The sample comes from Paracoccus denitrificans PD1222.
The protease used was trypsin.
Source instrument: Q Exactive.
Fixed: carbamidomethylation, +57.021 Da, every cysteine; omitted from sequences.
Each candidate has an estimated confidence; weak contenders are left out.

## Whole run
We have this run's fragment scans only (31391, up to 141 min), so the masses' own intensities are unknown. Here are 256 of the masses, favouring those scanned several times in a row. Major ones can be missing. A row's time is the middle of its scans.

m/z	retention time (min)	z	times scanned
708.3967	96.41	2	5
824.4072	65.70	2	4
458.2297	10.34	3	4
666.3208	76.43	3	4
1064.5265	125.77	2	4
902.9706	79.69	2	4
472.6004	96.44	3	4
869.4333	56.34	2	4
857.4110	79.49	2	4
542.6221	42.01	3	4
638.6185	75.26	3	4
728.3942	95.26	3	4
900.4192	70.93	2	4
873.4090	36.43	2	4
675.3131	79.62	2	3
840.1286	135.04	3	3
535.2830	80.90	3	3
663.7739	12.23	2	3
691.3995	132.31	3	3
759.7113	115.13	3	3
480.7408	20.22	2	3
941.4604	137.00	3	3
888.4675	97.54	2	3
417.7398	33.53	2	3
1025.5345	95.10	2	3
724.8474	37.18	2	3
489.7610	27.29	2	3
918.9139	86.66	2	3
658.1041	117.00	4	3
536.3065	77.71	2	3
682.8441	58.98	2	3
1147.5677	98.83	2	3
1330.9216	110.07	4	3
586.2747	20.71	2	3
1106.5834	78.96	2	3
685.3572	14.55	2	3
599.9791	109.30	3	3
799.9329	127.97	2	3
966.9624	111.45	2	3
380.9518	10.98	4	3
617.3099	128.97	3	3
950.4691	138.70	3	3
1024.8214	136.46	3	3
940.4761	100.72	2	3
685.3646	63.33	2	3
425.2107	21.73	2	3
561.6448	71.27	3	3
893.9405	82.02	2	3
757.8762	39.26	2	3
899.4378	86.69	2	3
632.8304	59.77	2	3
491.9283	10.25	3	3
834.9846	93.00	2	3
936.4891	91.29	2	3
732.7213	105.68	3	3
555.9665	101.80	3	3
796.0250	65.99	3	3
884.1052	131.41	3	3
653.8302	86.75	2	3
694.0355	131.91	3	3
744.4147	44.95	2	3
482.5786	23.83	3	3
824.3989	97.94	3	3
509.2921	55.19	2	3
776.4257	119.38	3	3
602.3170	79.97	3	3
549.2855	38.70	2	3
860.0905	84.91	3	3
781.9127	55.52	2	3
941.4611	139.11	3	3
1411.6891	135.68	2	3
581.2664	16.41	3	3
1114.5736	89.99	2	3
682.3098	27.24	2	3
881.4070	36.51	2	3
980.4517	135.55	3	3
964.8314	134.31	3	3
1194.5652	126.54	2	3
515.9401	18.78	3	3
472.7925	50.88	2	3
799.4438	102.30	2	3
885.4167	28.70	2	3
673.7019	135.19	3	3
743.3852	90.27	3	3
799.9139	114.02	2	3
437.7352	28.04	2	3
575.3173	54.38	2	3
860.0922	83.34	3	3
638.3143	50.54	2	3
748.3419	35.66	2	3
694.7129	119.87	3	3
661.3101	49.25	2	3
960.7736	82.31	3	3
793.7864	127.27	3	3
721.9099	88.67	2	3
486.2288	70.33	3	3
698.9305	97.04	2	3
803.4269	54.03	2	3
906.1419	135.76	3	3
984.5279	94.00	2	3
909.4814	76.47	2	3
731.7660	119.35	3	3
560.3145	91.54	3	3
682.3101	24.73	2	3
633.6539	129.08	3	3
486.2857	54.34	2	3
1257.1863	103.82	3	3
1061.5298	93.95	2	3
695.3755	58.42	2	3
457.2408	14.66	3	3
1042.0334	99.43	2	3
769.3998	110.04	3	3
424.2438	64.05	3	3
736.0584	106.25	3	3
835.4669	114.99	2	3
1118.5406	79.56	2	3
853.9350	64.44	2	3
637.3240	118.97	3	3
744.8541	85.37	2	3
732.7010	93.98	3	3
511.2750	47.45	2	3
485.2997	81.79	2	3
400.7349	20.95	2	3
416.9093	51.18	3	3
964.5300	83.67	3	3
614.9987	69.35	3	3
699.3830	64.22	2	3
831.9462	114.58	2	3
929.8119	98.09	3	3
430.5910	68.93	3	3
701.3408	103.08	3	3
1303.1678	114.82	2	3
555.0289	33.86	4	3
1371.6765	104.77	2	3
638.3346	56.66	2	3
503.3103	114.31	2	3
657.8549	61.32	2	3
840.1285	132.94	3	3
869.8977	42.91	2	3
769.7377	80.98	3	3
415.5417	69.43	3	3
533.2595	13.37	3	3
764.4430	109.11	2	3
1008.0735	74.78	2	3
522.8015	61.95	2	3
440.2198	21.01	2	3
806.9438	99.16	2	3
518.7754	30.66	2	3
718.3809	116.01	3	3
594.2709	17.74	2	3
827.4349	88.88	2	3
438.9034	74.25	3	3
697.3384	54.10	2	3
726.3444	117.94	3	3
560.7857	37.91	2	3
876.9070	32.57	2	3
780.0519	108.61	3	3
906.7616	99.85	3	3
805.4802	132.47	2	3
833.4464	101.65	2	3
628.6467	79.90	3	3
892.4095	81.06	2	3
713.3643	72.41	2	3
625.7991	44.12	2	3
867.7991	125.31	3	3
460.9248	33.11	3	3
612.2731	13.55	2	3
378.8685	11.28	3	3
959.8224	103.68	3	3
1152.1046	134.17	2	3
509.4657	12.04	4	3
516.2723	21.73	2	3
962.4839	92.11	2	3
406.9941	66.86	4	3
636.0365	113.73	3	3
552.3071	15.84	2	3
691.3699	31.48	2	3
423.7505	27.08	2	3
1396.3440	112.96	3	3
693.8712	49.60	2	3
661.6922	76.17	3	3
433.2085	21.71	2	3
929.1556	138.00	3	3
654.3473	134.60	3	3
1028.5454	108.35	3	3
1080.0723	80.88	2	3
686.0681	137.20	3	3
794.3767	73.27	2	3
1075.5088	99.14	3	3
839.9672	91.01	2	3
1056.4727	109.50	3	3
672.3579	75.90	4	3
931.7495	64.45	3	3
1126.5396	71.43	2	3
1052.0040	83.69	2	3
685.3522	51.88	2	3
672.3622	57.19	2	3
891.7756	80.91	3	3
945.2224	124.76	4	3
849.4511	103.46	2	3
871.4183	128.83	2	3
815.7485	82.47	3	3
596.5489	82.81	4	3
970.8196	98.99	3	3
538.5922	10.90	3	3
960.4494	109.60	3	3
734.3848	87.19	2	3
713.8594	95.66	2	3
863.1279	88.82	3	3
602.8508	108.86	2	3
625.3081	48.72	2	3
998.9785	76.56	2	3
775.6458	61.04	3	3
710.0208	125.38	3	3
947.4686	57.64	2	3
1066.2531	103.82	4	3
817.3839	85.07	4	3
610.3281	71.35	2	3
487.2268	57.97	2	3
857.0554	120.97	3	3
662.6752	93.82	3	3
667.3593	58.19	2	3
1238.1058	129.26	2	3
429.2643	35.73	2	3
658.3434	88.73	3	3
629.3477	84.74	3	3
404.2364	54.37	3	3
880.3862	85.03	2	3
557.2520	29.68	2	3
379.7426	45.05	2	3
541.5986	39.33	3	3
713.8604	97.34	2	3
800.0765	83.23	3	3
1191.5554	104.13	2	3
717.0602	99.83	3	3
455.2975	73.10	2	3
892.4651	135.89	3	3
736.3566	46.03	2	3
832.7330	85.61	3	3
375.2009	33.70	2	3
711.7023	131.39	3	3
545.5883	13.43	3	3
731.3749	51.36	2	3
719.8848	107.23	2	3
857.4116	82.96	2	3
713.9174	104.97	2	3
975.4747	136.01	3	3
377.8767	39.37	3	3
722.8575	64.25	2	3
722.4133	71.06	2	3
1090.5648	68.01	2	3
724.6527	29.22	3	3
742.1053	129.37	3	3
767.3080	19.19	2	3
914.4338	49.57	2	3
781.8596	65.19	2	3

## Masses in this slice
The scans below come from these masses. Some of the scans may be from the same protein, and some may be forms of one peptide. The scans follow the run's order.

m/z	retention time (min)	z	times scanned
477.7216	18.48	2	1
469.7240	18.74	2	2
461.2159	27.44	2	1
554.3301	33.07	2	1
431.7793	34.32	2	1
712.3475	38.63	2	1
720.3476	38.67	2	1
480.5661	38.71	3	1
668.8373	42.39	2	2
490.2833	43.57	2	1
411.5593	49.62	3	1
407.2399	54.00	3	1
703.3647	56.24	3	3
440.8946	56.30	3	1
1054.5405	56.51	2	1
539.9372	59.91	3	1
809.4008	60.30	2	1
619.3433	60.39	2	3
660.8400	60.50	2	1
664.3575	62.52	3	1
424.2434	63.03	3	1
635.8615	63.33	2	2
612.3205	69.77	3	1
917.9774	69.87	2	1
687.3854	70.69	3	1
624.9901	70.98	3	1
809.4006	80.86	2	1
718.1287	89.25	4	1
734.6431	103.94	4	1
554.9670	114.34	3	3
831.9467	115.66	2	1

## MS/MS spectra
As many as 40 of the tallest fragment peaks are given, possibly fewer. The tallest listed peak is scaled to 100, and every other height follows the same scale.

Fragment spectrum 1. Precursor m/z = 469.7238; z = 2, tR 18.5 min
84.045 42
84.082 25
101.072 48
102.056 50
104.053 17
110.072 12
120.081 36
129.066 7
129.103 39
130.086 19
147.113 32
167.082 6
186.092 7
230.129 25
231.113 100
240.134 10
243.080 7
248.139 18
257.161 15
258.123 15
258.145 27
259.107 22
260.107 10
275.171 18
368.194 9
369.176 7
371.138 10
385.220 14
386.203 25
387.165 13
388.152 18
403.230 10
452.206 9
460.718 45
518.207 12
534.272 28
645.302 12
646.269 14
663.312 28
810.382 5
Leading candidate: QFEMQQK [almost certain]
Protein: Polysaccharide biosynthesis protein CapD (Pden_0093, A1AY66)
Interpreted peaks:
147.113,y1 +K
275.171,y2 +Q
403.230,y3 +Q
534.272,y4 +M
663.312,y5 +E
810.382,y6 +F
129.103,y1-H2O
130.086,y1-NH3
257.161,y2-H2O
258.145,y2-NH3
385.220,y3-H2O
386.203,y3-NH3
645.302,y5-H2O
258.123,b2-H2O
259.107,b2-NH3
387.165,b3-H2O
388.152,b3-NH3
518.207,b4-H2O
646.269,b5-H2O
101.072,a1
248.139,a2
460.718,precursor-H2O++
260.107,int MQ
84.045,E-H2O immonium
84.082,K-NH3 immonium
102.056,E immonium
104.053,M immonium
120.081,F immonium

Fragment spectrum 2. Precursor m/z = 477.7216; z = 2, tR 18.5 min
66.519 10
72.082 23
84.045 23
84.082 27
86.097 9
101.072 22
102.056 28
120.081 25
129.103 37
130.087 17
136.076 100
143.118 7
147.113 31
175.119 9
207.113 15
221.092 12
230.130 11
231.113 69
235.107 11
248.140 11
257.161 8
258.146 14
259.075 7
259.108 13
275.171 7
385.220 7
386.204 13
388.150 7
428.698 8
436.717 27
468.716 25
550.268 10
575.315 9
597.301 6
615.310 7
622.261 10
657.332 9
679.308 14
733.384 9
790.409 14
Relative to scan 1, this peptide measures about 16.00 Da heavier. Recurring here: that scan's y1 and y2. Shifted by that mass: that scan's y4 to 550.268, y5 to 679.308.
Leading candidate: QFEM[Oxidation]QQK [almost certain]
Protein: Polysaccharide biosynthesis protein CapD (Pden_0093, A1AY66)
Interpreted peaks:
147.113,y1 +K
275.171,y2 +Q
550.268,y4 +M[Oxidation]Q
679.308,y5 +E
129.103,y1-H2O
130.087,y1-NH3
257.161,y2-H2O
258.146,y2-NH3
385.220,y3-H2O
386.204,y3-NH3
615.310,y5-CH4SO
259.108,b2-NH3
388.150,b3-NH3
101.072,a1
248.140,a2
468.716,precursor-H2O++
84.045,E-H2O immonium
84.082,K-NH3 immonium
102.056,E immonium
120.081,F immonium

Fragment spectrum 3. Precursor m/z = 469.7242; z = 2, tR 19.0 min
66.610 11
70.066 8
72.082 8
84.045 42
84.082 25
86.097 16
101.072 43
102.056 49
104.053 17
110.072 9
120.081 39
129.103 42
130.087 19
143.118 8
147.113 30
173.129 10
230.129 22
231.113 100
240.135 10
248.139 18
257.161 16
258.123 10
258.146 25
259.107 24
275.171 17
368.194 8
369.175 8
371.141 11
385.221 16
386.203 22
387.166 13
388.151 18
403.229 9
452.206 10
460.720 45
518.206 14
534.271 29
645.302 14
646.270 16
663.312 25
The same precursor as scan 1. Recurring here: that scan's y1, y2, y3, y4 and y5.
Leading candidate: QFEMQQK [almost certain]
Protein: Polysaccharide biosynthesis protein CapD (Pden_0093, A1AY66)
Interpreted peaks:
147.113,y1 +K
275.171,y2 +Q
403.229,y3 +Q
534.271,y4 +M
663.312,y5 +E
129.103,y1-H2O
130.087,y1-NH3
257.161,y2-H2O
258.146,y2-NH3
385.221,y3-H2O
386.203,y3-NH3
645.302,y5-H2O
258.123,b2-H2O
259.107,b2-NH3
387.166,b3-H2O
388.151,b3-NH3
518.206,b4-H2O
646.270,b5-H2O
101.072,a1
248.139,a2
460.720,precursor-H2O++
84.045,E-H2O immonium
84.082,K-NH3 immonium
102.056,E immonium
104.053,M immonium
120.081,F immonium

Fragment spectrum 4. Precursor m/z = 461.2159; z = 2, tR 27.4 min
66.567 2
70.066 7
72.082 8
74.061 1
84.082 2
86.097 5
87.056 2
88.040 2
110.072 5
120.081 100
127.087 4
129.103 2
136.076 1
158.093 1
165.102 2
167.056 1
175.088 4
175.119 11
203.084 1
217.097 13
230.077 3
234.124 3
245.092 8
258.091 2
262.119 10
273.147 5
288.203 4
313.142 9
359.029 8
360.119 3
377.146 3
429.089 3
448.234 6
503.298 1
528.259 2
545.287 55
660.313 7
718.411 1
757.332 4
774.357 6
Leading candidate: FNDPCIR [almost certain]
Protein: Polysaccharide biosynthesis protein CapD (Pden_0093, A1AY66)
Interpreted peaks:
175.119,y1 +R
288.203,y2 +I
448.234,y3 +C
545.287,y4 +P
273.147,y4++
660.313,y5 +D
774.357,y6 +N
262.119,b2 +FN
377.146,b3 +D
158.093,y1-NH3
528.259,y4-NH3
757.332,y6-NH3
245.092,b2-NH3
360.119,b3-NH3
234.124,a2
230.077,int ND
258.091,int PC
70.066,P immonium
86.097,L/I immonium
87.056,N immonium
88.040,D immonium
120.081,F immonium

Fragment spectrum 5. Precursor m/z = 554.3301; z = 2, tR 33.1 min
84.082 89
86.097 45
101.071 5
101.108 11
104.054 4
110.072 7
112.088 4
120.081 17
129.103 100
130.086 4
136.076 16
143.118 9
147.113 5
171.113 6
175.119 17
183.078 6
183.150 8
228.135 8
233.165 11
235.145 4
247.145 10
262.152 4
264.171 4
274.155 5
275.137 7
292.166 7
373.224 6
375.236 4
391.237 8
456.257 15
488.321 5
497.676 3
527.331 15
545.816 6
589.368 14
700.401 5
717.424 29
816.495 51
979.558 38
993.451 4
Leading candidate: KYVQTLLSR [almost certain]
Protein: Polysaccharide biosynthesis protein CapD (Pden_0093, A1AY66)
Interpreted peaks:
175.119,y1 +R
262.152,y2 +S
375.236,y3 +L
488.321,y4 +L
589.368,y5 +T
717.424,y6 +Q
816.495,y7 +V
979.558,y8 +Y
292.166,b2 +KY
391.237,b3 +V
700.401,y6-NH3
274.155,b2-H2O
275.137,b2-NH3
373.224,b3-H2O
101.108,a1
264.171,a2
545.816,precursor-NH3++
228.135,int VQ
84.082,K-NH3 immonium
86.097,L/I immonium
101.071,Q immonium
112.088,R-NH3 immonium
136.076,Y immonium

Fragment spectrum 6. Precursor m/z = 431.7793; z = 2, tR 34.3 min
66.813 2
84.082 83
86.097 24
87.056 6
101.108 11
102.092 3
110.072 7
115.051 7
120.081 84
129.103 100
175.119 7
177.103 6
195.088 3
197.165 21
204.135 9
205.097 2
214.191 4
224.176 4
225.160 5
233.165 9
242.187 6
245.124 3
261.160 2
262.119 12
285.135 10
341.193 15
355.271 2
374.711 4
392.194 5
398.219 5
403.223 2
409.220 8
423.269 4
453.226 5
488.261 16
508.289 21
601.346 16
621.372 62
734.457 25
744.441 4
Leading candidate: KIIVFSR [almost certain]
Protein: Polysaccharide biosynthesis protein CapD (Pden_0093, A1AY66)
Interpreted peaks:
175.119,y1 +R
409.220,y3 +FS
508.289,y4 +V
621.372,y5 +I
734.457,y6 +I
242.187,b2 +KI
355.271,b3 +I
245.124,y2-NH3
392.194,y3-NH3
224.176,b2-H2O
225.160,b2-NH3
101.108,a1
214.191,a2
423.269,precursor-NH3++
84.082,K-NH3 immonium
86.097,L/I immonium
120.081,F immonium
Looks chimeric with: GGFLFHGK, charge 2, m/z 431.73; its peaks: b2 115.051, y2 204.135, b3 262.119, y3 341.193, y4 488.261, y5 601.346

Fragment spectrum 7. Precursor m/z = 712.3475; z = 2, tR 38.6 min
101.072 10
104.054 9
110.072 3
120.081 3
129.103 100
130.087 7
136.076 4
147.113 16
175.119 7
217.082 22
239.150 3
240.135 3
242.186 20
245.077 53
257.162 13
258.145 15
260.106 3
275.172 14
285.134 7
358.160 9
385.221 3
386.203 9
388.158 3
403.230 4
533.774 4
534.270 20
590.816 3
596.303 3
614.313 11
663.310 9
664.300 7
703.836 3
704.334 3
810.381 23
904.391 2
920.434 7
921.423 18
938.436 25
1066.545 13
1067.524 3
Against scan 3, the neutral mass is about 485.25 Da heavier. Recurring here: that scan's y1, y2, y3, y4 and y5.
Leading candidate: DELKQFEMQQK [almost certain]
Protein: Polysaccharide biosynthesis protein CapD (Pden_0093, A1AY66)
Interpreted peaks:
147.113,y1 +K
275.172,y2 +Q
403.230,y3 +Q
534.270,y4 +M
663.310,y5 +E
810.381,y6 +F
938.436,y7 +Q
1066.545,y8 +K
533.774,y8++
245.077,b2 +DE
358.160,b3 +L
614.313,b5 +KQ
129.103,y1-H2O
130.087,y1-NH3
257.162,y2-H2O
258.145,y2-NH3
385.221,y3-H2O
386.203,y3-NH3
920.434,y7-H2O
921.423,y7-NH3
596.303,b5-H2O
217.082,a2
703.836,precursor-NH3++
242.186,int LK
260.106,int MQ
101.072,Q immonium
104.054,M immonium
120.081,F immonium
704.334,precursor-NH3++ isotope

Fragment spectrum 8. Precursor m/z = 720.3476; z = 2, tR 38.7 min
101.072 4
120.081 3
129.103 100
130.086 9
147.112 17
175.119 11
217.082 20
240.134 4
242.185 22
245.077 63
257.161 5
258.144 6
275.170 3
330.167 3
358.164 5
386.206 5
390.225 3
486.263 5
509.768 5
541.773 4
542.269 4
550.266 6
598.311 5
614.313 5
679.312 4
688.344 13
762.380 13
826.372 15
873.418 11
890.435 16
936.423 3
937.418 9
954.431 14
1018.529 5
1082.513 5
Against scan 7, this peptide measures about 16.00 Da heavier. Recurring here: that scan's b2, b3, b5, y1 and y2. Moved by the same mass, divided by the ion's charge: scan 7's y4 to 550.266, y5 to 679.312, y6 to 826.372, y7 to 954.431, y8++ to 541.773.
Leading candidate: DELKQFEM[Oxidation]QQK [almost certain]
Protein: Polysaccharide biosynthesis protein CapD (Pden_0093, A1AY66)
Interpreted peaks:
147.112,y1 +K
275.170,y2 +Q
550.266,y4 +M[Oxidation]Q
679.312,y5 +E
826.372,y6 +F
954.431,y7 +Q
1082.513,y8 +K
541.773,y8++
598.311,y9++ +L
245.077,b2 +DE
358.164,b3 +L
486.263,b4 +K
614.313,b5 +Q
890.435,b7 +FE
129.103,y1-H2O
130.086,y1-NH3
257.161,y2-H2O
258.144,y2-NH3
386.206,y3-NH3
762.380,y6-CH4SO
936.423,y7-H2O
937.418,y7-NH3
1018.529,y8-CH4SO
509.768,y8-CH4SO++
217.082,a2
330.167,a3
688.344,precursor-CH4SO++
242.185,int LK
101.072,Q immonium
120.081,F immonium

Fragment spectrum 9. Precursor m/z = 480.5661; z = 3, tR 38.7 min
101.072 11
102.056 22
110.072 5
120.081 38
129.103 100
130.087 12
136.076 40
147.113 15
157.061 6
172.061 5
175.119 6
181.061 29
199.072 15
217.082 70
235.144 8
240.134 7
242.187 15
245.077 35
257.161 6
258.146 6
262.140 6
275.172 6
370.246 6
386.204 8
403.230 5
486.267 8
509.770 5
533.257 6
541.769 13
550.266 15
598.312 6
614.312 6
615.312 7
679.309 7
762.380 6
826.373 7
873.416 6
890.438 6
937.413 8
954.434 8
Same neutral mass as scan 8, in a different charge state and at about the same time. Recurring here: that scan's y1, y2, y4, y5, y6, y7, y8++ and y9++.
Leading candidate: DELKQFEM[Oxidation]QQK [almost certain]
Protein: Polysaccharide biosynthesis protein CapD (Pden_0093, A1AY66)
Interpreted peaks:
147.113,y1 +K
275.172,y2 +Q
403.230,y3 +Q
550.266,y4 +M[Oxidation]
679.309,y5 +E
826.373,y6 +F
954.434,y7 +Q
541.769,y8++ +K
598.312,y9++ +L
245.077,b2 +DE
614.312,b5 +LKQ
129.103,y1-H2O
130.087,y1-NH3
257.161,y2-H2O
258.146,y2-NH3
386.204,y3-NH3
486.267,y4-CH4SO
615.312,y5-CH4SO
762.380,y6-CH4SO
890.438,y7-CH4SO
937.413,y7-NH3
509.770,y8-CH4SO++
533.257,y8-NH3++
217.082,a2
242.187,int LK
370.246,int LKQ
101.072,Q immonium
102.056,E immonium
120.081,F immonium

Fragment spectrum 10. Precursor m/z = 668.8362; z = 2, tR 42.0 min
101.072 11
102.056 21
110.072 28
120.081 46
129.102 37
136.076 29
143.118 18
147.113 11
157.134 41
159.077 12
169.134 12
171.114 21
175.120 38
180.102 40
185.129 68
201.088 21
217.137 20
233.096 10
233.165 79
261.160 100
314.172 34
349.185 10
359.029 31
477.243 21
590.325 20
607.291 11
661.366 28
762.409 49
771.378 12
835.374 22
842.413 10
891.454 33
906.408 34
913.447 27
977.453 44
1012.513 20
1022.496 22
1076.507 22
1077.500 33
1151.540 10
Leading candidate: LFVAANNM[Oxidation]VGER [highly likely]
Protein: Polysaccharide biosynthesis protein CapD (Pden_0093, A1AY66)
Interpreted peaks:
175.120,y1 +R
607.291,y5
835.374,y7 +NN
906.408,y8 +A
977.453,y9 +A
1076.507,y10 +V
261.160,b2 +LF
771.378,y7-CH4SO
842.413,y8-CH4SO
913.447,y9-CH4SO
1012.513,y10-CH4SO
233.165,a2
102.056,E immonium
120.081,F immonium
Looks chimeric with: LAEMETALQSSR, charge 2, m/z 668.33; its peaks: b2 185.129, b3 314.172, y3 349.185, y4 477.243, y5 590.325, y6 661.366, y7 762.409, y8 891.454, y9 1022.496, y10 1151.540

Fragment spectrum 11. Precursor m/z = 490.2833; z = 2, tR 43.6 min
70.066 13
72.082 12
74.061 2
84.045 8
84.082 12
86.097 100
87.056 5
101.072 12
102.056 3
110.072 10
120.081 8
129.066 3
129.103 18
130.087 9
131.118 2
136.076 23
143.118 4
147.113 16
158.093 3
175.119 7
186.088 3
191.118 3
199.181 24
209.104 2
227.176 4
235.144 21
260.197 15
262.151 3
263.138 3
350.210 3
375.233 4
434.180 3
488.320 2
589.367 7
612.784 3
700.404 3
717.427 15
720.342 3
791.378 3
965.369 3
Against scan 5, this peptide measures about 128.09 Da lighter. The peaks in common include that scan's y1, y2, y3, y4, y5 and y6. Moved by the same mass: scan 5's b3 to 263.138 (b2 here).
Leading candidate: YVQTLLSR [almost certain]
Protein: Polysaccharide biosynthesis protein CapD (Pden_0093, A1AY66)
Interpreted peaks:
175.119,y1 +R
262.151,y2 +S
375.233,y3 +L
488.320,y4 +L
589.367,y5 +T
717.427,y6 +Q
263.138,b2 +YV
158.093,y1-NH3
350.210,y6-H2O++
700.404,b6-H2O
235.144,a2
199.181,int LL-CO
227.176,int LL
72.082,V immonium
74.061,T immonium
84.045,Q-NH3 immonium
86.097,L/I immonium
101.072,Q immonium
136.076,Y immonium

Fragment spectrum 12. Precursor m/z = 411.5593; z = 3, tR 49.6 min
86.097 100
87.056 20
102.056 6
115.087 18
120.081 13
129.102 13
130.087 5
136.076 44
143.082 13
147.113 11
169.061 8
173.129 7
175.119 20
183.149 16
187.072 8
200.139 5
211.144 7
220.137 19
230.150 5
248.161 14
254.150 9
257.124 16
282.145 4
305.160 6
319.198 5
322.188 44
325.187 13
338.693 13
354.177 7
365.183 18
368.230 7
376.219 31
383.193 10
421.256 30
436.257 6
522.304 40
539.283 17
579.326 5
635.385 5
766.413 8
Leading candidate: AANPINLYGATK [almost certain]
Protein: Polysaccharide biosynthesis protein CapD (Pden_0093, A1AY66)
Interpreted peaks:
147.113,y1 +K
248.161,y2 +T
319.198,y3 +A
376.219,y4 +G
539.283,y5 +Y
766.413,y7 +NL
143.082,b2 +AA
257.124,b3 +N
354.177,b4 +P
129.102,y1-H2O
130.087,y1-NH3
230.150,y2-H2O
115.087,a2
183.149,int PI-CO
211.144,int PI
325.187,int NPI
86.097,L/I immonium
87.056,N immonium
136.076,Y immonium

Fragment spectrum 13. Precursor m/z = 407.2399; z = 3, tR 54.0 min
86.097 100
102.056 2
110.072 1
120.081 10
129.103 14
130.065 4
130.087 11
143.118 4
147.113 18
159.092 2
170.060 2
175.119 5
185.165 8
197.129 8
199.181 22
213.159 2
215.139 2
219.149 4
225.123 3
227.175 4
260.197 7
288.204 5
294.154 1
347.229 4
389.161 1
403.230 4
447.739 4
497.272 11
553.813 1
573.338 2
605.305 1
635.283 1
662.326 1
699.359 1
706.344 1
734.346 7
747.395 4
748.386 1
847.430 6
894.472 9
Leading candidate: IIVFSRDELK [almost certain]
Protein: Polysaccharide biosynthesis protein CapD (Pden_0093, A1AY66)
Interpreted peaks:
147.113,y1 +K
260.197,y2 +L
747.395,y6
894.472,y7 +F
447.739,y7++
497.272,y8++ +V
553.813,y9++ +I
227.175,b2 +II
129.103,y1-H2O
130.087,y1-NH3
199.181,a2
185.165,int IV-CO
213.159,int IV
86.097,L/I immonium
102.056,E immonium
120.081,F immonium

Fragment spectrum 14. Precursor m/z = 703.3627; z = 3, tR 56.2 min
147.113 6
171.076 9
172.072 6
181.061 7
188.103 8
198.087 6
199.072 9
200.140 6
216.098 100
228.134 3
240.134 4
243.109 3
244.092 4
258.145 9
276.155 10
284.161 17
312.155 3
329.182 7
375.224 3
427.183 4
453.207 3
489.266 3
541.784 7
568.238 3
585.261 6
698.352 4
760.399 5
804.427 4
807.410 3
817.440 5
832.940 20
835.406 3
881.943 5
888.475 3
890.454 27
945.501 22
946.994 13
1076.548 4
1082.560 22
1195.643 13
Leading candidate: TNIDGAQNVIHGAITNNVEK [almost certain]
Protein: Polysaccharide biosynthesis protein CapD (Pden_0093, A1AY66)
Interpreted peaks:
147.113,y1 +K
276.155,y2 +E
375.224,y3 +V
489.266,y4 +N
817.440,y7 +ITN
888.475,y8 +A
945.501,y9 +G
1082.560,y10 +H
541.784,y10++
1195.643,y11 +I
804.427,y15++
832.940,y16++ +G
890.454,y17++ +D
946.994,y18++ +I
216.098,b2 +TN
329.182,b3 +I
258.145,y2-H2O
760.399,y14-NH3++
881.943,y17-NH3++
198.087,b2-H2O
199.072,b2-NH3
312.155,b3-NH3
427.183,b4-NH3
188.103,a2
200.140,int NI-CO
228.134,int NI
243.109,int QN
244.092,int DGA

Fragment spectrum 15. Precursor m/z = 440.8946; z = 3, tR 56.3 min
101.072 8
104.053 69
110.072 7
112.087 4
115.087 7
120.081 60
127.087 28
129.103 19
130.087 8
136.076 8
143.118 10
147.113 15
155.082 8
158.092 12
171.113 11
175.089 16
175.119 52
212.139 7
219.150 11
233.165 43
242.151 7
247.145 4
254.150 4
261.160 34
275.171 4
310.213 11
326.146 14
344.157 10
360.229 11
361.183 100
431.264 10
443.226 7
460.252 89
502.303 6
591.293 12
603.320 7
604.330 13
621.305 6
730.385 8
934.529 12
Compared with scan 10, this peptide measures about 16.00 Da lighter. Recurring here: scan 10's b2 and y1. Shifted by that mass: that scan's y5 to 591.293.
Leading candidate: LFVAANNMVGER [almost certain]
Protein: Polysaccharide biosynthesis protein CapD (Pden_0093, A1AY66)
Interpreted peaks:
175.119,y1 +R
361.183,y3 +GE
460.252,y4 +V
591.293,y5 +M
261.160,b2 +LF
360.229,b3 +V
431.264,b4 +A
502.303,b5 +A
730.385,b7 +NN
158.092,y1-NH3
344.157,y3-NH3
443.226,y4-NH3
233.165,a2
143.118,int VA-CO
171.113,int VA
219.150,int FV-CO
242.151,int VAA
247.145,int FV
104.053,M immonium
112.087,R-NH3 immonium
120.081,F immonium

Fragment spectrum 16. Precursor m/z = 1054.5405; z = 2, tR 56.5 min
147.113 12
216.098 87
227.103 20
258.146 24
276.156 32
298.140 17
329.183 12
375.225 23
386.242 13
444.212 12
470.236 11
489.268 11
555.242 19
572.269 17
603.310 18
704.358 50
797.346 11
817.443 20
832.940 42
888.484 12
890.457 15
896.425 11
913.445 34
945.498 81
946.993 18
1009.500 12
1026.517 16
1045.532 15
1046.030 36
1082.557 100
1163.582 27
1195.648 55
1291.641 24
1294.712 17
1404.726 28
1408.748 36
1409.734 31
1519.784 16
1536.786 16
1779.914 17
Same neutral mass as scan 14, in a different charge state and at about the same time. The peaks in common include that scan's y7, y8, y9, y10, y11, y16++, y17++ and y18++.
Leading candidate: TNIDGAQNVIHGAITNNVEK [almost certain]
Protein: Polysaccharide biosynthesis protein CapD (Pden_0093, A1AY66)
Interpreted peaks:
147.113,y1 +K
276.156,y2 +E
375.225,y3 +V
489.268,y4 +N
603.310,y5 +N
704.358,y6 +T
817.443,y7 +I
888.484,y8 +A
945.498,y9 +G
1082.557,y10 +H
1195.648,y11 +I
1294.712,y12 +V
1408.748,y13 +N
832.940,y16++ +GAQ
1779.914,y17 +D
890.457,y17++
946.993,y18++ +I
216.098,b2 +TN
329.183,b3 +I
444.212,b4 +D
572.269,b6 +GA
913.445,b9 +QNV
1026.517,b10 +I
1163.582,b11 +H
1291.641,b13 +GA
1404.726,b14 +I
258.146,y2-H2O
1519.784,y14-NH3
555.242,b6-NH3
797.346,b8-NH3
1009.500,b10-NH3
1045.532,precursor-H2O++
1046.030,precursor-NH3++

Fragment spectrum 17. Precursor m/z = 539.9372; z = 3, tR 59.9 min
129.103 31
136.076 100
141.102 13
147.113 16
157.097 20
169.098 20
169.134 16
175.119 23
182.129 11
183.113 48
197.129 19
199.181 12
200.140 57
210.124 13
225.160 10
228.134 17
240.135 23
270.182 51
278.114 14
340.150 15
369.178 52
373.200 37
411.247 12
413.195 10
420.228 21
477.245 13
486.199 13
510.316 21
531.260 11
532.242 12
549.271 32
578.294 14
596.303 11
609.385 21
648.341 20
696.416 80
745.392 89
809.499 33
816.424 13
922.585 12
Leading candidate: QVPAAEYNPVECIK [almost certain]
Protein: Polysaccharide biosynthesis protein CapD (Pden_0093, A1AY66)
Interpreted peaks:
147.113,y1 +K
420.228,y3 +CI
549.271,y4 +E
648.341,y5 +V
745.392,y6 +P
373.200,y6++
228.134,b2 +QV
596.303,b6
129.103,y1-H2O
531.260,y4-H2O
532.242,y4-NH3
210.124,b2-H2O
578.294,b6-H2O
200.140,a2
141.102,int PA-CO
169.098,int PA
169.134,int VP-CO
197.129,int VP
240.135,int PAA
278.114,int YN
369.178,int PAAE
486.199,int PVEC
136.076,Y immonium
Looks chimeric with: GVLLSVVVHR, charge 2, m/z 539.84; its peaks: b2 157.097, y1 175.119, b3 270.182, y3 411.247, y4 510.316, y5 609.385, y6 696.416, y7 809.499, y8 922.585

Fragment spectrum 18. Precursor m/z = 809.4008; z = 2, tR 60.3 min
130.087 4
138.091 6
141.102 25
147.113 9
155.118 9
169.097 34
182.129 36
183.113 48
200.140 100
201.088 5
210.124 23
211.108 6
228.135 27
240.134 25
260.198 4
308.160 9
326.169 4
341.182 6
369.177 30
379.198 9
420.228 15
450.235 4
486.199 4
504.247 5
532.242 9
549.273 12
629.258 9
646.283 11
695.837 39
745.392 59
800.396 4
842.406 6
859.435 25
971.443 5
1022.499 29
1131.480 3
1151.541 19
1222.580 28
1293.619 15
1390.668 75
The same neutral mass as scan 17, at another charge and at about the same time. The peaks in common include that scan's b2, y1, y3, y4 and y6.
Leading candidate: QVPAAEYNPVECIK [almost certain]
Protein: Polysaccharide biosynthesis protein CapD (Pden_0093, A1AY66)
Interpreted peaks:
147.113,y1 +K
260.198,y2 +I
420.228,y3 +C
549.273,y4 +E
745.392,y6 +PV
859.435,y7 +N
1022.499,y8 +Y
1151.541,y9 +E
1222.580,y10 +A
1293.619,y11 +A
1390.668,y12 +P
695.837,y12++
228.135,b2 +QV
130.087,y1-NH3
532.242,y4-NH3
842.406,y7-NH3
210.124,b2-H2O
211.108,b2-NH3
308.160,b3-NH3
379.198,b4-NH3
450.235,b5-NH3
200.140,a2
800.396,precursor-H2O++
141.102,int PA-CO
169.097,int PA
201.088,int AE
240.134,int PAA
326.169,int PVE
369.177,int PAAE
486.199,int PVEC
646.283,int PAAEYN

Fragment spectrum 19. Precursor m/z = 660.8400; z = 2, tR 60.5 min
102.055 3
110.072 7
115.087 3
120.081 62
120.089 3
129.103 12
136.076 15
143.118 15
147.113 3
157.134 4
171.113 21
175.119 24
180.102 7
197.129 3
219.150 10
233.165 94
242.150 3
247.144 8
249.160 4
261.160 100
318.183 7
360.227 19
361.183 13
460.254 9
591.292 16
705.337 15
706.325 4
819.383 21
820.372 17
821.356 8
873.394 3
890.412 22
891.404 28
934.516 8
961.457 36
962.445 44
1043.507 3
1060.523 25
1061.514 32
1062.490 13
The same neutral mass as scan 15, at another charge, but 4 min later. Recurring here: that scan's b2, b3, y1, y3, y4 and y5.
Leading candidate: LFVAANNMVGER [almost certain]
Protein: Polysaccharide biosynthesis protein CapD (Pden_0093, A1AY66)
Interpreted peaks:
175.119,y1 +R
361.183,y3 +GE
460.254,y4 +V
591.292,y5 +M
705.337,y6 +N
819.383,y7 +N
890.412,y8 +A
961.457,y9 +A
1060.523,y10 +V
261.160,b2 +LF
360.227,b3 +V
873.394,y8-NH3
1043.507,y10-NH3
233.165,a2
143.118,int VA-CO
171.113,int VA
219.150,int FV-CO
242.150,int VAA
247.144,int FV
318.183,int FVA
102.055,E immonium
120.081,F immonium

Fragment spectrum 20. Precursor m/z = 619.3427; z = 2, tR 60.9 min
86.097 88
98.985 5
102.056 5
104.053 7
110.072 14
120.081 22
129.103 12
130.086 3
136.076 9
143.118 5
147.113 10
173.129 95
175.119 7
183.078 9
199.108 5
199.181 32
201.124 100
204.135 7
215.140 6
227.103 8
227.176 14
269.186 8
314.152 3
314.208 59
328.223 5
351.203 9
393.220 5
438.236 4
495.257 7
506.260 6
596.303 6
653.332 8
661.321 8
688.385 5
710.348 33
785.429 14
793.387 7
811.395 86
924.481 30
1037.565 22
Leading candidate: SILITGGTGSFGK [almost certain]
Protein: Polysaccharide biosynthesis protein CapD (Pden_0093, A1AY66)
Interpreted peaks:
147.113,y1 +K
204.135,y2 +G
351.203,y3 +F
438.236,y4 +S
495.257,y5 +G
596.303,y6 +T
653.332,y7 +G
710.348,y8 +G
811.395,y9 +T
924.481,y10 +I
1037.565,y11 +L
201.124,b2 +SI
314.208,b3 +L
129.103,y1-H2O
130.086,y1-NH3
793.387,y9-H2O
173.129,a2
199.181,int IL-CO
215.140,int IT
227.176,int IL
328.223,int LIT
86.097,L/I immonium
120.081,F immonium

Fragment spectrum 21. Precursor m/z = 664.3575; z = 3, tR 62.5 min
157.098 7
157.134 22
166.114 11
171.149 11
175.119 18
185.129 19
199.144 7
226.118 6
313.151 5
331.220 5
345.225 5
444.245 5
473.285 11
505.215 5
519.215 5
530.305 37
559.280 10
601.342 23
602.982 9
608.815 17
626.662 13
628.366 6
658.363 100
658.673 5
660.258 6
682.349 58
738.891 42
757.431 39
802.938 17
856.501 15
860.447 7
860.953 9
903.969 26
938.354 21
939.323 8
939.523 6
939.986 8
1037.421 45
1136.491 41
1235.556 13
Leading candidate: LASDKLFVAANNMVGERR [almost certain]
Protein: Polysaccharide biosynthesis protein CapD (Pden_0093, A1AY66)
Interpreted peaks:
175.119,y1 +R
331.220,y2 +R
166.114,y2++
559.280,y10++
608.815,y11++ +V
682.349,y12++ +F
738.891,y13++ +L
802.938,y14++ +K
860.447,y15++ +D
903.969,y16++ +S
602.982,y16+++
626.662,y17+++ +A
185.129,b2 +LA
628.366,b6
757.431,b7-H2O
856.501,b8-H2O
157.134,a2
157.098,int VG
444.245,int SDKL
860.953,y15++ isotope
Looks chimeric with: YETHEYDVVVVGAGGAGLR, charge 3, m/z 664.67; its peaks: y3 345.225, y5 473.285, y6 530.305, y7 601.342, y8 658.363, b7 938.354, b8 1037.421, b9 1136.491, b10 1235.556

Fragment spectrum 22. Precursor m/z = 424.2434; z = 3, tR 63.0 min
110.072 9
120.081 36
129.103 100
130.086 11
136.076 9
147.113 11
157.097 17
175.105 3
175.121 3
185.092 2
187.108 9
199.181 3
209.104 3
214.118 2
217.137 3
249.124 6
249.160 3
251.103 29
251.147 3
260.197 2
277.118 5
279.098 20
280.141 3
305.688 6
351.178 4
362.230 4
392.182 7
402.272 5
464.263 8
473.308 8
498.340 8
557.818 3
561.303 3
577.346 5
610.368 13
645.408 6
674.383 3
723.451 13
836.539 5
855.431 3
Leading candidate: GVDYIIHAAALK [almost certain]
Protein: Polysaccharide biosynthesis protein CapD (Pden_0093, A1AY66)
Interpreted peaks:
147.113,y1 +K
260.197,y2 +L
402.272,y4 +AA
473.308,y5 +A
610.368,y6 +H
305.688,y6++
723.451,y7 +I
362.230,y7++
836.539,y8 +I
557.818,y10++ +DY
157.097,b2 +GV
130.086,y1-NH3
129.103,a2
209.104,int HA
214.118,int AAA
251.103,int DY-CO
279.098,int DY
280.141,int HAA
351.178,int HAAA
392.182,int DYI
110.072,H immonium
136.076,Y immonium

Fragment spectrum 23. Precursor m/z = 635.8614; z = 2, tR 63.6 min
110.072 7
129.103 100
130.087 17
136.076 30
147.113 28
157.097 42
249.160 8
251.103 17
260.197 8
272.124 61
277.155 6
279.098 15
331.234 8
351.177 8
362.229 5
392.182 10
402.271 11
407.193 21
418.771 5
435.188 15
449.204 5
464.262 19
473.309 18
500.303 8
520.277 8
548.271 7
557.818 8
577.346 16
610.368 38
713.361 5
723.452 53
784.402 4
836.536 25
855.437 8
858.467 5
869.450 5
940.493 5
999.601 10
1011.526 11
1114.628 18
Same neutral mass as scan 22, at another charge. Shared peaks include scan 22's y2, y4, y5, y6, y7, y7++, y8 and y10++.
Leading candidate: GVDYIIHAAALK [almost certain]
Protein: Polysaccharide biosynthesis protein CapD (Pden_0093, A1AY66)
Interpreted peaks:
147.113,y1 +K
260.197,y2 +L
331.234,y3 +A
402.271,y4 +A
473.309,y5 +A
610.368,y6 +H
723.452,y7 +I
362.229,y7++
836.536,y8 +I
418.771,y8++
999.601,y9 +Y
500.303,y9++
1114.628,y10 +D
557.818,y10++
157.097,b2 +GV
272.124,b3 +D
435.188,b4 +Y
548.271,b5 +I
869.450,b8 +IHA
940.493,b9 +A
1011.526,b10 +A
130.087,y1-NH3
129.103,a2
407.193,a4
520.277,a5
249.160,int YI-CO
251.103,int DY-CO
277.155,int YI
279.098,int DY
351.177,int HAAA
392.182,int DYI
110.072,H immonium
136.076,Y immonium

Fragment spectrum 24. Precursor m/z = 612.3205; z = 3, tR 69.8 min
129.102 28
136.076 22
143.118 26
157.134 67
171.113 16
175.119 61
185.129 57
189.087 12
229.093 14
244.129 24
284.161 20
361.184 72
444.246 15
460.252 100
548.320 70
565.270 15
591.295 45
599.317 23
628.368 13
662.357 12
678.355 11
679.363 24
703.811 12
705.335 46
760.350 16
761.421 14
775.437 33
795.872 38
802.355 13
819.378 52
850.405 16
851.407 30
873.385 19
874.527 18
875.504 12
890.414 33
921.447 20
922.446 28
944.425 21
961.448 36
Relative to scan 21, this peptide measures about 156.11 Da lighter. The peaks in common include that scan's b2, b6 and y1.
Leading candidate: LASDKLFVAANNMVGER [almost certain]
Protein: Polysaccharide biosynthesis protein CapD (Pden_0093, A1AY66)
Interpreted peaks:
175.119,y1 +R
361.184,y3 +GE
460.252,y4 +V
591.295,y5 +M
705.335,y6 +N
819.378,y7 +N
890.414,y8 +A
961.448,y9 +A
185.129,b2 +LA
628.368,b6
775.437,b7 +F
802.355,y7-NH3
873.385,y8-NH3
944.425,y9-NH3
157.134,a2
143.118,int VA-CO
171.113,int VA
229.093,int NN
244.129,int DK
444.246,int SDKL

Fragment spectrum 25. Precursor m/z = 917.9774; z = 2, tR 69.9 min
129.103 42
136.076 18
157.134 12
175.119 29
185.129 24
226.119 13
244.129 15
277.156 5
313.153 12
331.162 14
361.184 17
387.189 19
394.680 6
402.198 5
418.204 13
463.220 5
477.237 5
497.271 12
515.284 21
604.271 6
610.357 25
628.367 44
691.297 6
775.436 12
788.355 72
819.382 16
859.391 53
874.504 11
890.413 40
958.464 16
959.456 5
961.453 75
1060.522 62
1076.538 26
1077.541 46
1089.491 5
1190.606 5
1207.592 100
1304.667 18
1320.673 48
The same neutral mass as scan 24, at another charge and at about the same time. Shared peaks include that scan's b2, b6, b7, y1, y3, y7, y8 and y9.
Leading candidate: LASDKLFVAANNMVGER [almost certain]
Protein: Polysaccharide biosynthesis protein CapD (Pden_0093, A1AY66)
Interpreted peaks:
175.119,y1 +R
361.184,y3 +GE
819.382,y7
890.413,y8 +A
961.453,y9 +A
1060.522,y10 +V
1207.592,y11 +F
1320.673,y12 +L
185.129,b2 +LA
387.189,b4 +SD
515.284,b5 +K
628.367,b6 +L
775.436,b7 +F
874.504,b8 +V
497.271,b5-H2O
610.357,b6-H2O
157.134,a2
244.129,int DK
313.153,int SDK-H2O
331.162,int SDK
402.198,int ASDK
Looks chimeric with: IYAEVTGYGATSDGYDMVAPSGEGGER, charge 3, m/z 918.07; its peaks: b2 277.156, y4 418.204, b4 477.237, y6 604.271, y8 788.355, y9 859.391, y10 958.464

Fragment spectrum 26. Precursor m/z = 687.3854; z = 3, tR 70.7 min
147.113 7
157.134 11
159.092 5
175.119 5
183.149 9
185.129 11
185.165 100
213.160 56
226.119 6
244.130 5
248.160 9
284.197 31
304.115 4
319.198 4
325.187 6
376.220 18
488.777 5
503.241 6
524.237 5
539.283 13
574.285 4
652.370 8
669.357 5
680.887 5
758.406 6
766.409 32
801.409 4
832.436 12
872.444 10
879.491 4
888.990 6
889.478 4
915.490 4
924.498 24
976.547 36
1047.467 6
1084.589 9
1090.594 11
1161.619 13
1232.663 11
Against scan 12, the neutral mass is about 827.48 Da heavier. The peaks in common include that scan's y1, y2, y3, y4, y5 and y7.
Leading candidate: VIALSTDKAANPINLYGATK [almost certain]
Protein: Polysaccharide biosynthesis protein CapD (Pden_0093, A1AY66)
Interpreted peaks:
147.113,y1 +K
248.160,y2 +T
319.198,y3 +A
376.220,y4 +G
539.283,y5 +Y
652.370,y6 +L
766.409,y7 +N
879.491,y8 +I
976.547,y9 +P
488.777,y9++
1090.594,y10 +N
1161.619,y11 +A
1232.663,y12 +A
680.887,y13++ +K
832.436,y16++ +STD
924.498,y18++ +AL
213.160,b2 +VI
284.197,b3 +A
915.490,y18-H2O++
185.165,a2
157.134,int IA-CO
185.129,int IA
244.130,int DK
304.115,int STD
325.187,int NPI

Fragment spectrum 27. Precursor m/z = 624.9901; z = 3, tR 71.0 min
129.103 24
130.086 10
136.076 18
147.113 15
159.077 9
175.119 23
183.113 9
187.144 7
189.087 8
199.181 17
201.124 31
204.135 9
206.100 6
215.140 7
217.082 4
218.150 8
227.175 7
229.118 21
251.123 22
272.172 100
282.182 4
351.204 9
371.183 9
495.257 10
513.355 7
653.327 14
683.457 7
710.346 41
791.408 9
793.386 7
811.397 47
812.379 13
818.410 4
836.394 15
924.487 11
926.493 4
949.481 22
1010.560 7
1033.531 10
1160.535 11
Against scan 20, this peptide measures about 635.28 Da heavier. Shared peaks include scan 20's y1, y2, y3, y5, y7, y8, y9 and y10. Moved by the same mass: that scan's b2 to 836.394 (b7 here), b3 to 949.481 (b8 here).
Leading candidate: MFDNKSILITGGTGSFGK [almost certain]
Protein: Polysaccharide biosynthesis protein CapD (Pden_0093, A1AY66)
Interpreted peaks:
147.113,y1 +K
204.135,y2 +G
351.204,y3 +F
495.257,y5 +GS
653.327,y7 +GT
710.346,y8 +G
811.397,y9 +T
924.487,y10 +I
836.394,b7
949.481,b8 +L
129.103,y1-H2O
130.086,y1-NH3
793.386,y9-H2O
251.123,a2

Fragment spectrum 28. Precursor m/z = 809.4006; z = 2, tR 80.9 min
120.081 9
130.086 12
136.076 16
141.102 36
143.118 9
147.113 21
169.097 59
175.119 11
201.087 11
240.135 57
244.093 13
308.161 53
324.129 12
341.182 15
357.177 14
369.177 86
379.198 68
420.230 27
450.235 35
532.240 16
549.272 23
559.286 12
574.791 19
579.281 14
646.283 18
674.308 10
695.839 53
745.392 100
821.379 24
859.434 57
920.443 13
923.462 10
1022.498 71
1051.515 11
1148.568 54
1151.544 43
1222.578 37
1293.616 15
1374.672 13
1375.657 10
The same precursor as scan 18, but 21 min later. Shared peaks include scan 18's y4, y6, y7, y8, y9, y10, y11 and y12++.
Leading candidate: QVPAAEYNPVECIK [almost certain]
Protein: Polysaccharide biosynthesis protein CapD (Pden_0093, A1AY66)
Interpreted peaks:
147.113,y1 +K
420.230,y3 +CI
549.272,y4 +E
745.392,y6 +PV
859.434,y7 +N
1022.498,y8 +Y
1151.544,y9 +E
1222.578,y10 +A
1293.616,y11 +A
695.839,y12++ +P
130.086,y1-NH3
532.240,y4-NH3
308.161,b3-NH3
379.198,b4-NH3
450.235,b5-NH3
579.281,b6-NH3
1051.515,b10-H2O
141.102,int PA-CO
169.097,int PA
201.087,int AE
240.135,int PAA
369.177,int PAAE
646.283,int PAAEYN
136.076,Y immonium

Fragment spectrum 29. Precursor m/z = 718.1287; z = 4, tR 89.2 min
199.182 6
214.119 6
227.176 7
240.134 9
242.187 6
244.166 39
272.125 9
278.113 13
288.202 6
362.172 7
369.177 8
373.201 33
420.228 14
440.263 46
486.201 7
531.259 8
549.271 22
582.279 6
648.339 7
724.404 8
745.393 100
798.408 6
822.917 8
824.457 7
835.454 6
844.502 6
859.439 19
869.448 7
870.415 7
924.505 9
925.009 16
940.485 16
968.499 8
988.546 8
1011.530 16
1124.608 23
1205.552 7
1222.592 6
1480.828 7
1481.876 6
Relative to scan 17, this peptide measures about 1251.70 Da heavier. Recurring here: that scan's y3, y4, y5, y6 and y6++.
Leading candidate: GVDYIIHAAALKQVPAAEYNPVECIK [almost certain]
Protein: Polysaccharide biosynthesis protein CapD (Pden_0093, A1AY66)
Interpreted peaks:
420.228,y3 +CIK
549.271,y4 +E
648.339,y5 +V
745.393,y6 +P
373.201,y6++
859.439,y7 +N
1222.592,y10 +AEY
272.125,b3 +GVD
798.408,b7
869.448,b8 +A
940.485,b9 +A
1011.530,b10 +A
1124.608,b11 +L
824.457,b16++
924.505,b18++ +AE
242.187,y2-H2O
531.259,y4-H2O
1205.552,y10-NH3
199.182,int II-CO
214.119,int AAA
227.176,int II
240.134,int PAA
278.113,int YN
369.177,int PAAE
486.201,int PVEC
925.009,b18++ isotope

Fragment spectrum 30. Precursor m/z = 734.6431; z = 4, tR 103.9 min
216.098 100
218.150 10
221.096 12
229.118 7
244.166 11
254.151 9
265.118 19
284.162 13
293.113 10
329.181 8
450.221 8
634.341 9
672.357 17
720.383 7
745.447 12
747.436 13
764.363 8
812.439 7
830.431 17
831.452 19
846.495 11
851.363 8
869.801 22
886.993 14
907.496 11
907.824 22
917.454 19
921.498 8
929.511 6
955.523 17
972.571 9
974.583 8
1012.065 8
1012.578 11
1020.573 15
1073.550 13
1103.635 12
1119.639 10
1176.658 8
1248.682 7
Compared with scan 16, this peptide measures about 827.48 Da heavier. Recurring here: scan 16's b2 and b3. Moved by the same mass: that scan's y1 to 974.583 (y9 here), y2 to 1103.635 (y10 here).
Leading candidate: TNIDGAQNVIHGAITNNVEKVIALSTDK [highly likely]
Protein: Polysaccharide biosynthesis protein CapD (Pden_0093, A1AY66)
Interpreted peaks:
450.221,y4
634.341,y6 +AL
747.436,y7 +I
846.495,y8 +V
974.583,y9 +K
1103.635,y10 +E
886.993,y17++
955.523,y18++ +H
1012.065,y19++ +I
812.439,y23+++
831.452,y24+++ +G
869.801,y25+++ +D
907.496,y26+++ +I
216.098,b2 +TN
329.181,b3 +I
229.118,int ID
907.824,y26+++ isotope
Looks chimeric with: EYVSWVPGVLGVSGTPEEVAK, charge 3, m/z 735.05; its peaks: y2 218.150, b2 293.113, y6 672.357, b6 764.363, y8 830.431, y9 917.454, y11 1073.550

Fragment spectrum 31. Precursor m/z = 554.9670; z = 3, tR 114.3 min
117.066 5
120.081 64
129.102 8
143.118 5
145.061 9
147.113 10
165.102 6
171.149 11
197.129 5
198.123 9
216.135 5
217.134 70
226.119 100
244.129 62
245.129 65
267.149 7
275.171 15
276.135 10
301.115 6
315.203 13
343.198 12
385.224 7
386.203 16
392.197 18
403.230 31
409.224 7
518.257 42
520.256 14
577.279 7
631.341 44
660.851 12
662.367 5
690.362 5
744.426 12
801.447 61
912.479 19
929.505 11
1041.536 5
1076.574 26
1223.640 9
Leading candidate: GSVVPFFQGLIDQGAK [almost certain]
Protein: Polysaccharide biosynthesis protein CapD (Pden_0093, A1AY66)
Interpreted peaks:
147.113,y1 +K
275.171,y3 +GA
403.230,y4 +Q
518.257,y5 +D
631.341,y6 +I
744.426,y7 +L
801.447,y8 +G
929.505,y9 +Q
1076.574,y10 +F
1223.640,y11 +F
660.851,y12++ +P
145.061,b2 +GS
244.129,b3 +V
343.198,b4 +V
129.102,y1-H2O
386.203,y4-NH3
912.479,y9-NH3
226.119,b3-H2O
117.066,a2
216.135,a3
315.203,a4
197.129,int VP
217.134,int PF-CO
245.129,int PF
276.135,int FQ
301.115,int DQG
392.197,int PFF
520.256,int PFFQ
577.279,int PFFQG
690.362,int PFFQGL
120.081,F immonium

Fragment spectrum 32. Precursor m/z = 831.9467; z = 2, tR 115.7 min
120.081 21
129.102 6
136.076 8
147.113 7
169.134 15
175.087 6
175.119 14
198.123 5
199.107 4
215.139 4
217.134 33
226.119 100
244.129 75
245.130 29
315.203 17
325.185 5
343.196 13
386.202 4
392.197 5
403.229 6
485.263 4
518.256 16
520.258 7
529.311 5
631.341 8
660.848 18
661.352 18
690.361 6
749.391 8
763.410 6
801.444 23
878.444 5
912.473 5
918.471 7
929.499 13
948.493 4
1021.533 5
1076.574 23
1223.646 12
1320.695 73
The same neutral mass as scan 31, in a different charge state. Shared peaks include scan 31's y4, y5, y6, y8, y9, y10, y11 and y12++.
Leading candidate: GSVVPFFQGLIDQGAK [almost certain]
Protein: Polysaccharide biosynthesis protein CapD (Pden_0093, A1AY66)
Interpreted peaks:
147.113,y1 +K
403.229,y4 +QGA
518.256,y5 +D
631.341,y6 +I
801.444,y8 +GL
929.499,y9 +Q
1076.574,y10 +F
1223.646,y11 +F
1320.695,y12 +P
660.848,y12++
244.129,b3 +GSV
343.196,b4 +V
129.102,y1-H2O
386.202,y4-NH3
912.473,y9-NH3
226.119,b3-H2O
325.185,b4-H2O
315.203,a4
217.134,int PF-CO
245.130,int PF
392.197,int PFF
520.258,int PFFQ
690.361,int PFFQGL
120.081,F immonium
661.352,y12++ isotope

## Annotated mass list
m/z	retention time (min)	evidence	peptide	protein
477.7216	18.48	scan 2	QFEM[Oxidation]QQK	Polysaccharide biosynthesis protein CapD (A1AY66)
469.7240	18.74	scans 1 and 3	QFEMQQK	Polysaccharide biosynthesis protein CapD (A1AY66)
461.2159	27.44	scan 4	FNDPCIR	Polysaccharide biosynthesis protein CapD (A1AY66)
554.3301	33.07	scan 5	KYVQTLLSR	Polysaccharide biosynthesis protein CapD (A1AY66)
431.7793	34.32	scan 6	KIIVFSR	Polysaccharide biosynthesis protein CapD (A1AY66)
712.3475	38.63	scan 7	DELKQFEMQQK	Polysaccharide biosynthesis protein CapD (A1AY66)
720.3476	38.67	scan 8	DELKQFEM[Oxidation]QQK	Polysaccharide biosynthesis protein CapD (A1AY66)
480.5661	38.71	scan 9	DELKQFEM[Oxidation]QQK	Polysaccharide biosynthesis protein CapD (A1AY66)
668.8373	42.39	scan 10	LFVAANNM[Oxidation]VGER	Polysaccharide biosynthesis protein CapD (A1AY66)
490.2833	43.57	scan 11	YVQTLLSR	Polysaccharide biosynthesis protein CapD (A1AY66)
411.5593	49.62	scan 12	AANPINLYGATK	Polysaccharide biosynthesis protein CapD (A1AY66)
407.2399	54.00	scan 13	IIVFSRDELK	Polysaccharide biosynthesis protein CapD (A1AY66)
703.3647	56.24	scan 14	TNIDGAQNVIHGAITNNVEK	Polysaccharide biosynthesis protein CapD (A1AY66)
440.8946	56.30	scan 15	LFVAANNMVGER	Polysaccharide biosynthesis protein CapD (A1AY66)
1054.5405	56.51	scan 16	TNIDGAQNVIHGAITNNVEK	Polysaccharide biosynthesis protein CapD (A1AY66)
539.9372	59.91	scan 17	QVPAAEYNPVECIK	Polysaccharide biosynthesis protein CapD (A1AY66)
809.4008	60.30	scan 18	QVPAAEYNPVECIK	Polysaccharide biosynthesis protein CapD (A1AY66)
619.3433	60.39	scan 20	SILITGGTGSFGK	Polysaccharide biosynthesis protein CapD (A1AY66)
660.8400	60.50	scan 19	LFVAANNMVGER	Polysaccharide biosynthesis protein CapD (A1AY66)
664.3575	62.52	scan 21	LASDKLFVAANNMVGERR	Polysaccharide biosynthesis protein CapD (A1AY66)
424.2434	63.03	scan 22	GVDYIIHAAALK	Polysaccharide biosynthesis protein CapD (A1AY66)
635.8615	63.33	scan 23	GVDYIIHAAALK	Polysaccharide biosynthesis protein CapD (A1AY66)
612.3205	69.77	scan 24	LASDKLFVAANNMVGER	Polysaccharide biosynthesis protein CapD (A1AY66)
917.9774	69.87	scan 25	LASDKLFVAANNMVGER	Polysaccharide biosynthesis protein CapD (A1AY66)
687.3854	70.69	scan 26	VIALSTDKAANPINLYGATK	Polysaccharide biosynthesis protein CapD (A1AY66)
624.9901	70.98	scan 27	MFDNKSILITGGTGSFGK	Polysaccharide biosynthesis protein CapD (A1AY66)
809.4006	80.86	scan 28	QVPAAEYNPVECIK	Polysaccharide biosynthesis protein CapD (A1AY66)
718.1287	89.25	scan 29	GVDYIIHAAALKQVPAAEYNPVECIK	Polysaccharide biosynthesis protein CapD (A1AY66)
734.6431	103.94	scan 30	TNIDGAQNVIHGAITNNVEKVIALSTDK	Polysaccharide biosynthesis protein CapD (A1AY66)
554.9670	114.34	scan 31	GSVVPFFQGLIDQGAK	Polysaccharide biosynthesis protein CapD (A1AY66)
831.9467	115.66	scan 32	GSVVPFFQGLIDQGAK	Polysaccharide biosynthesis protein CapD (A1AY66)

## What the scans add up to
- Scans 1, 2, 3, 4, 5, 6, 7, 8, 9, 10, 11, 12, 13, 14, 15, 16, 17, 18, 19, 20, 21, 22, 23, 24, 25, 26, 27, 28, 29, 30, 31 and 32: 20 peptides of Polysaccharide biosynthesis protein CapD (Pden_0093, A1AY66). These scans cover residues 1-27, 32-56, 74-157 and 173-188 of its 333 residues.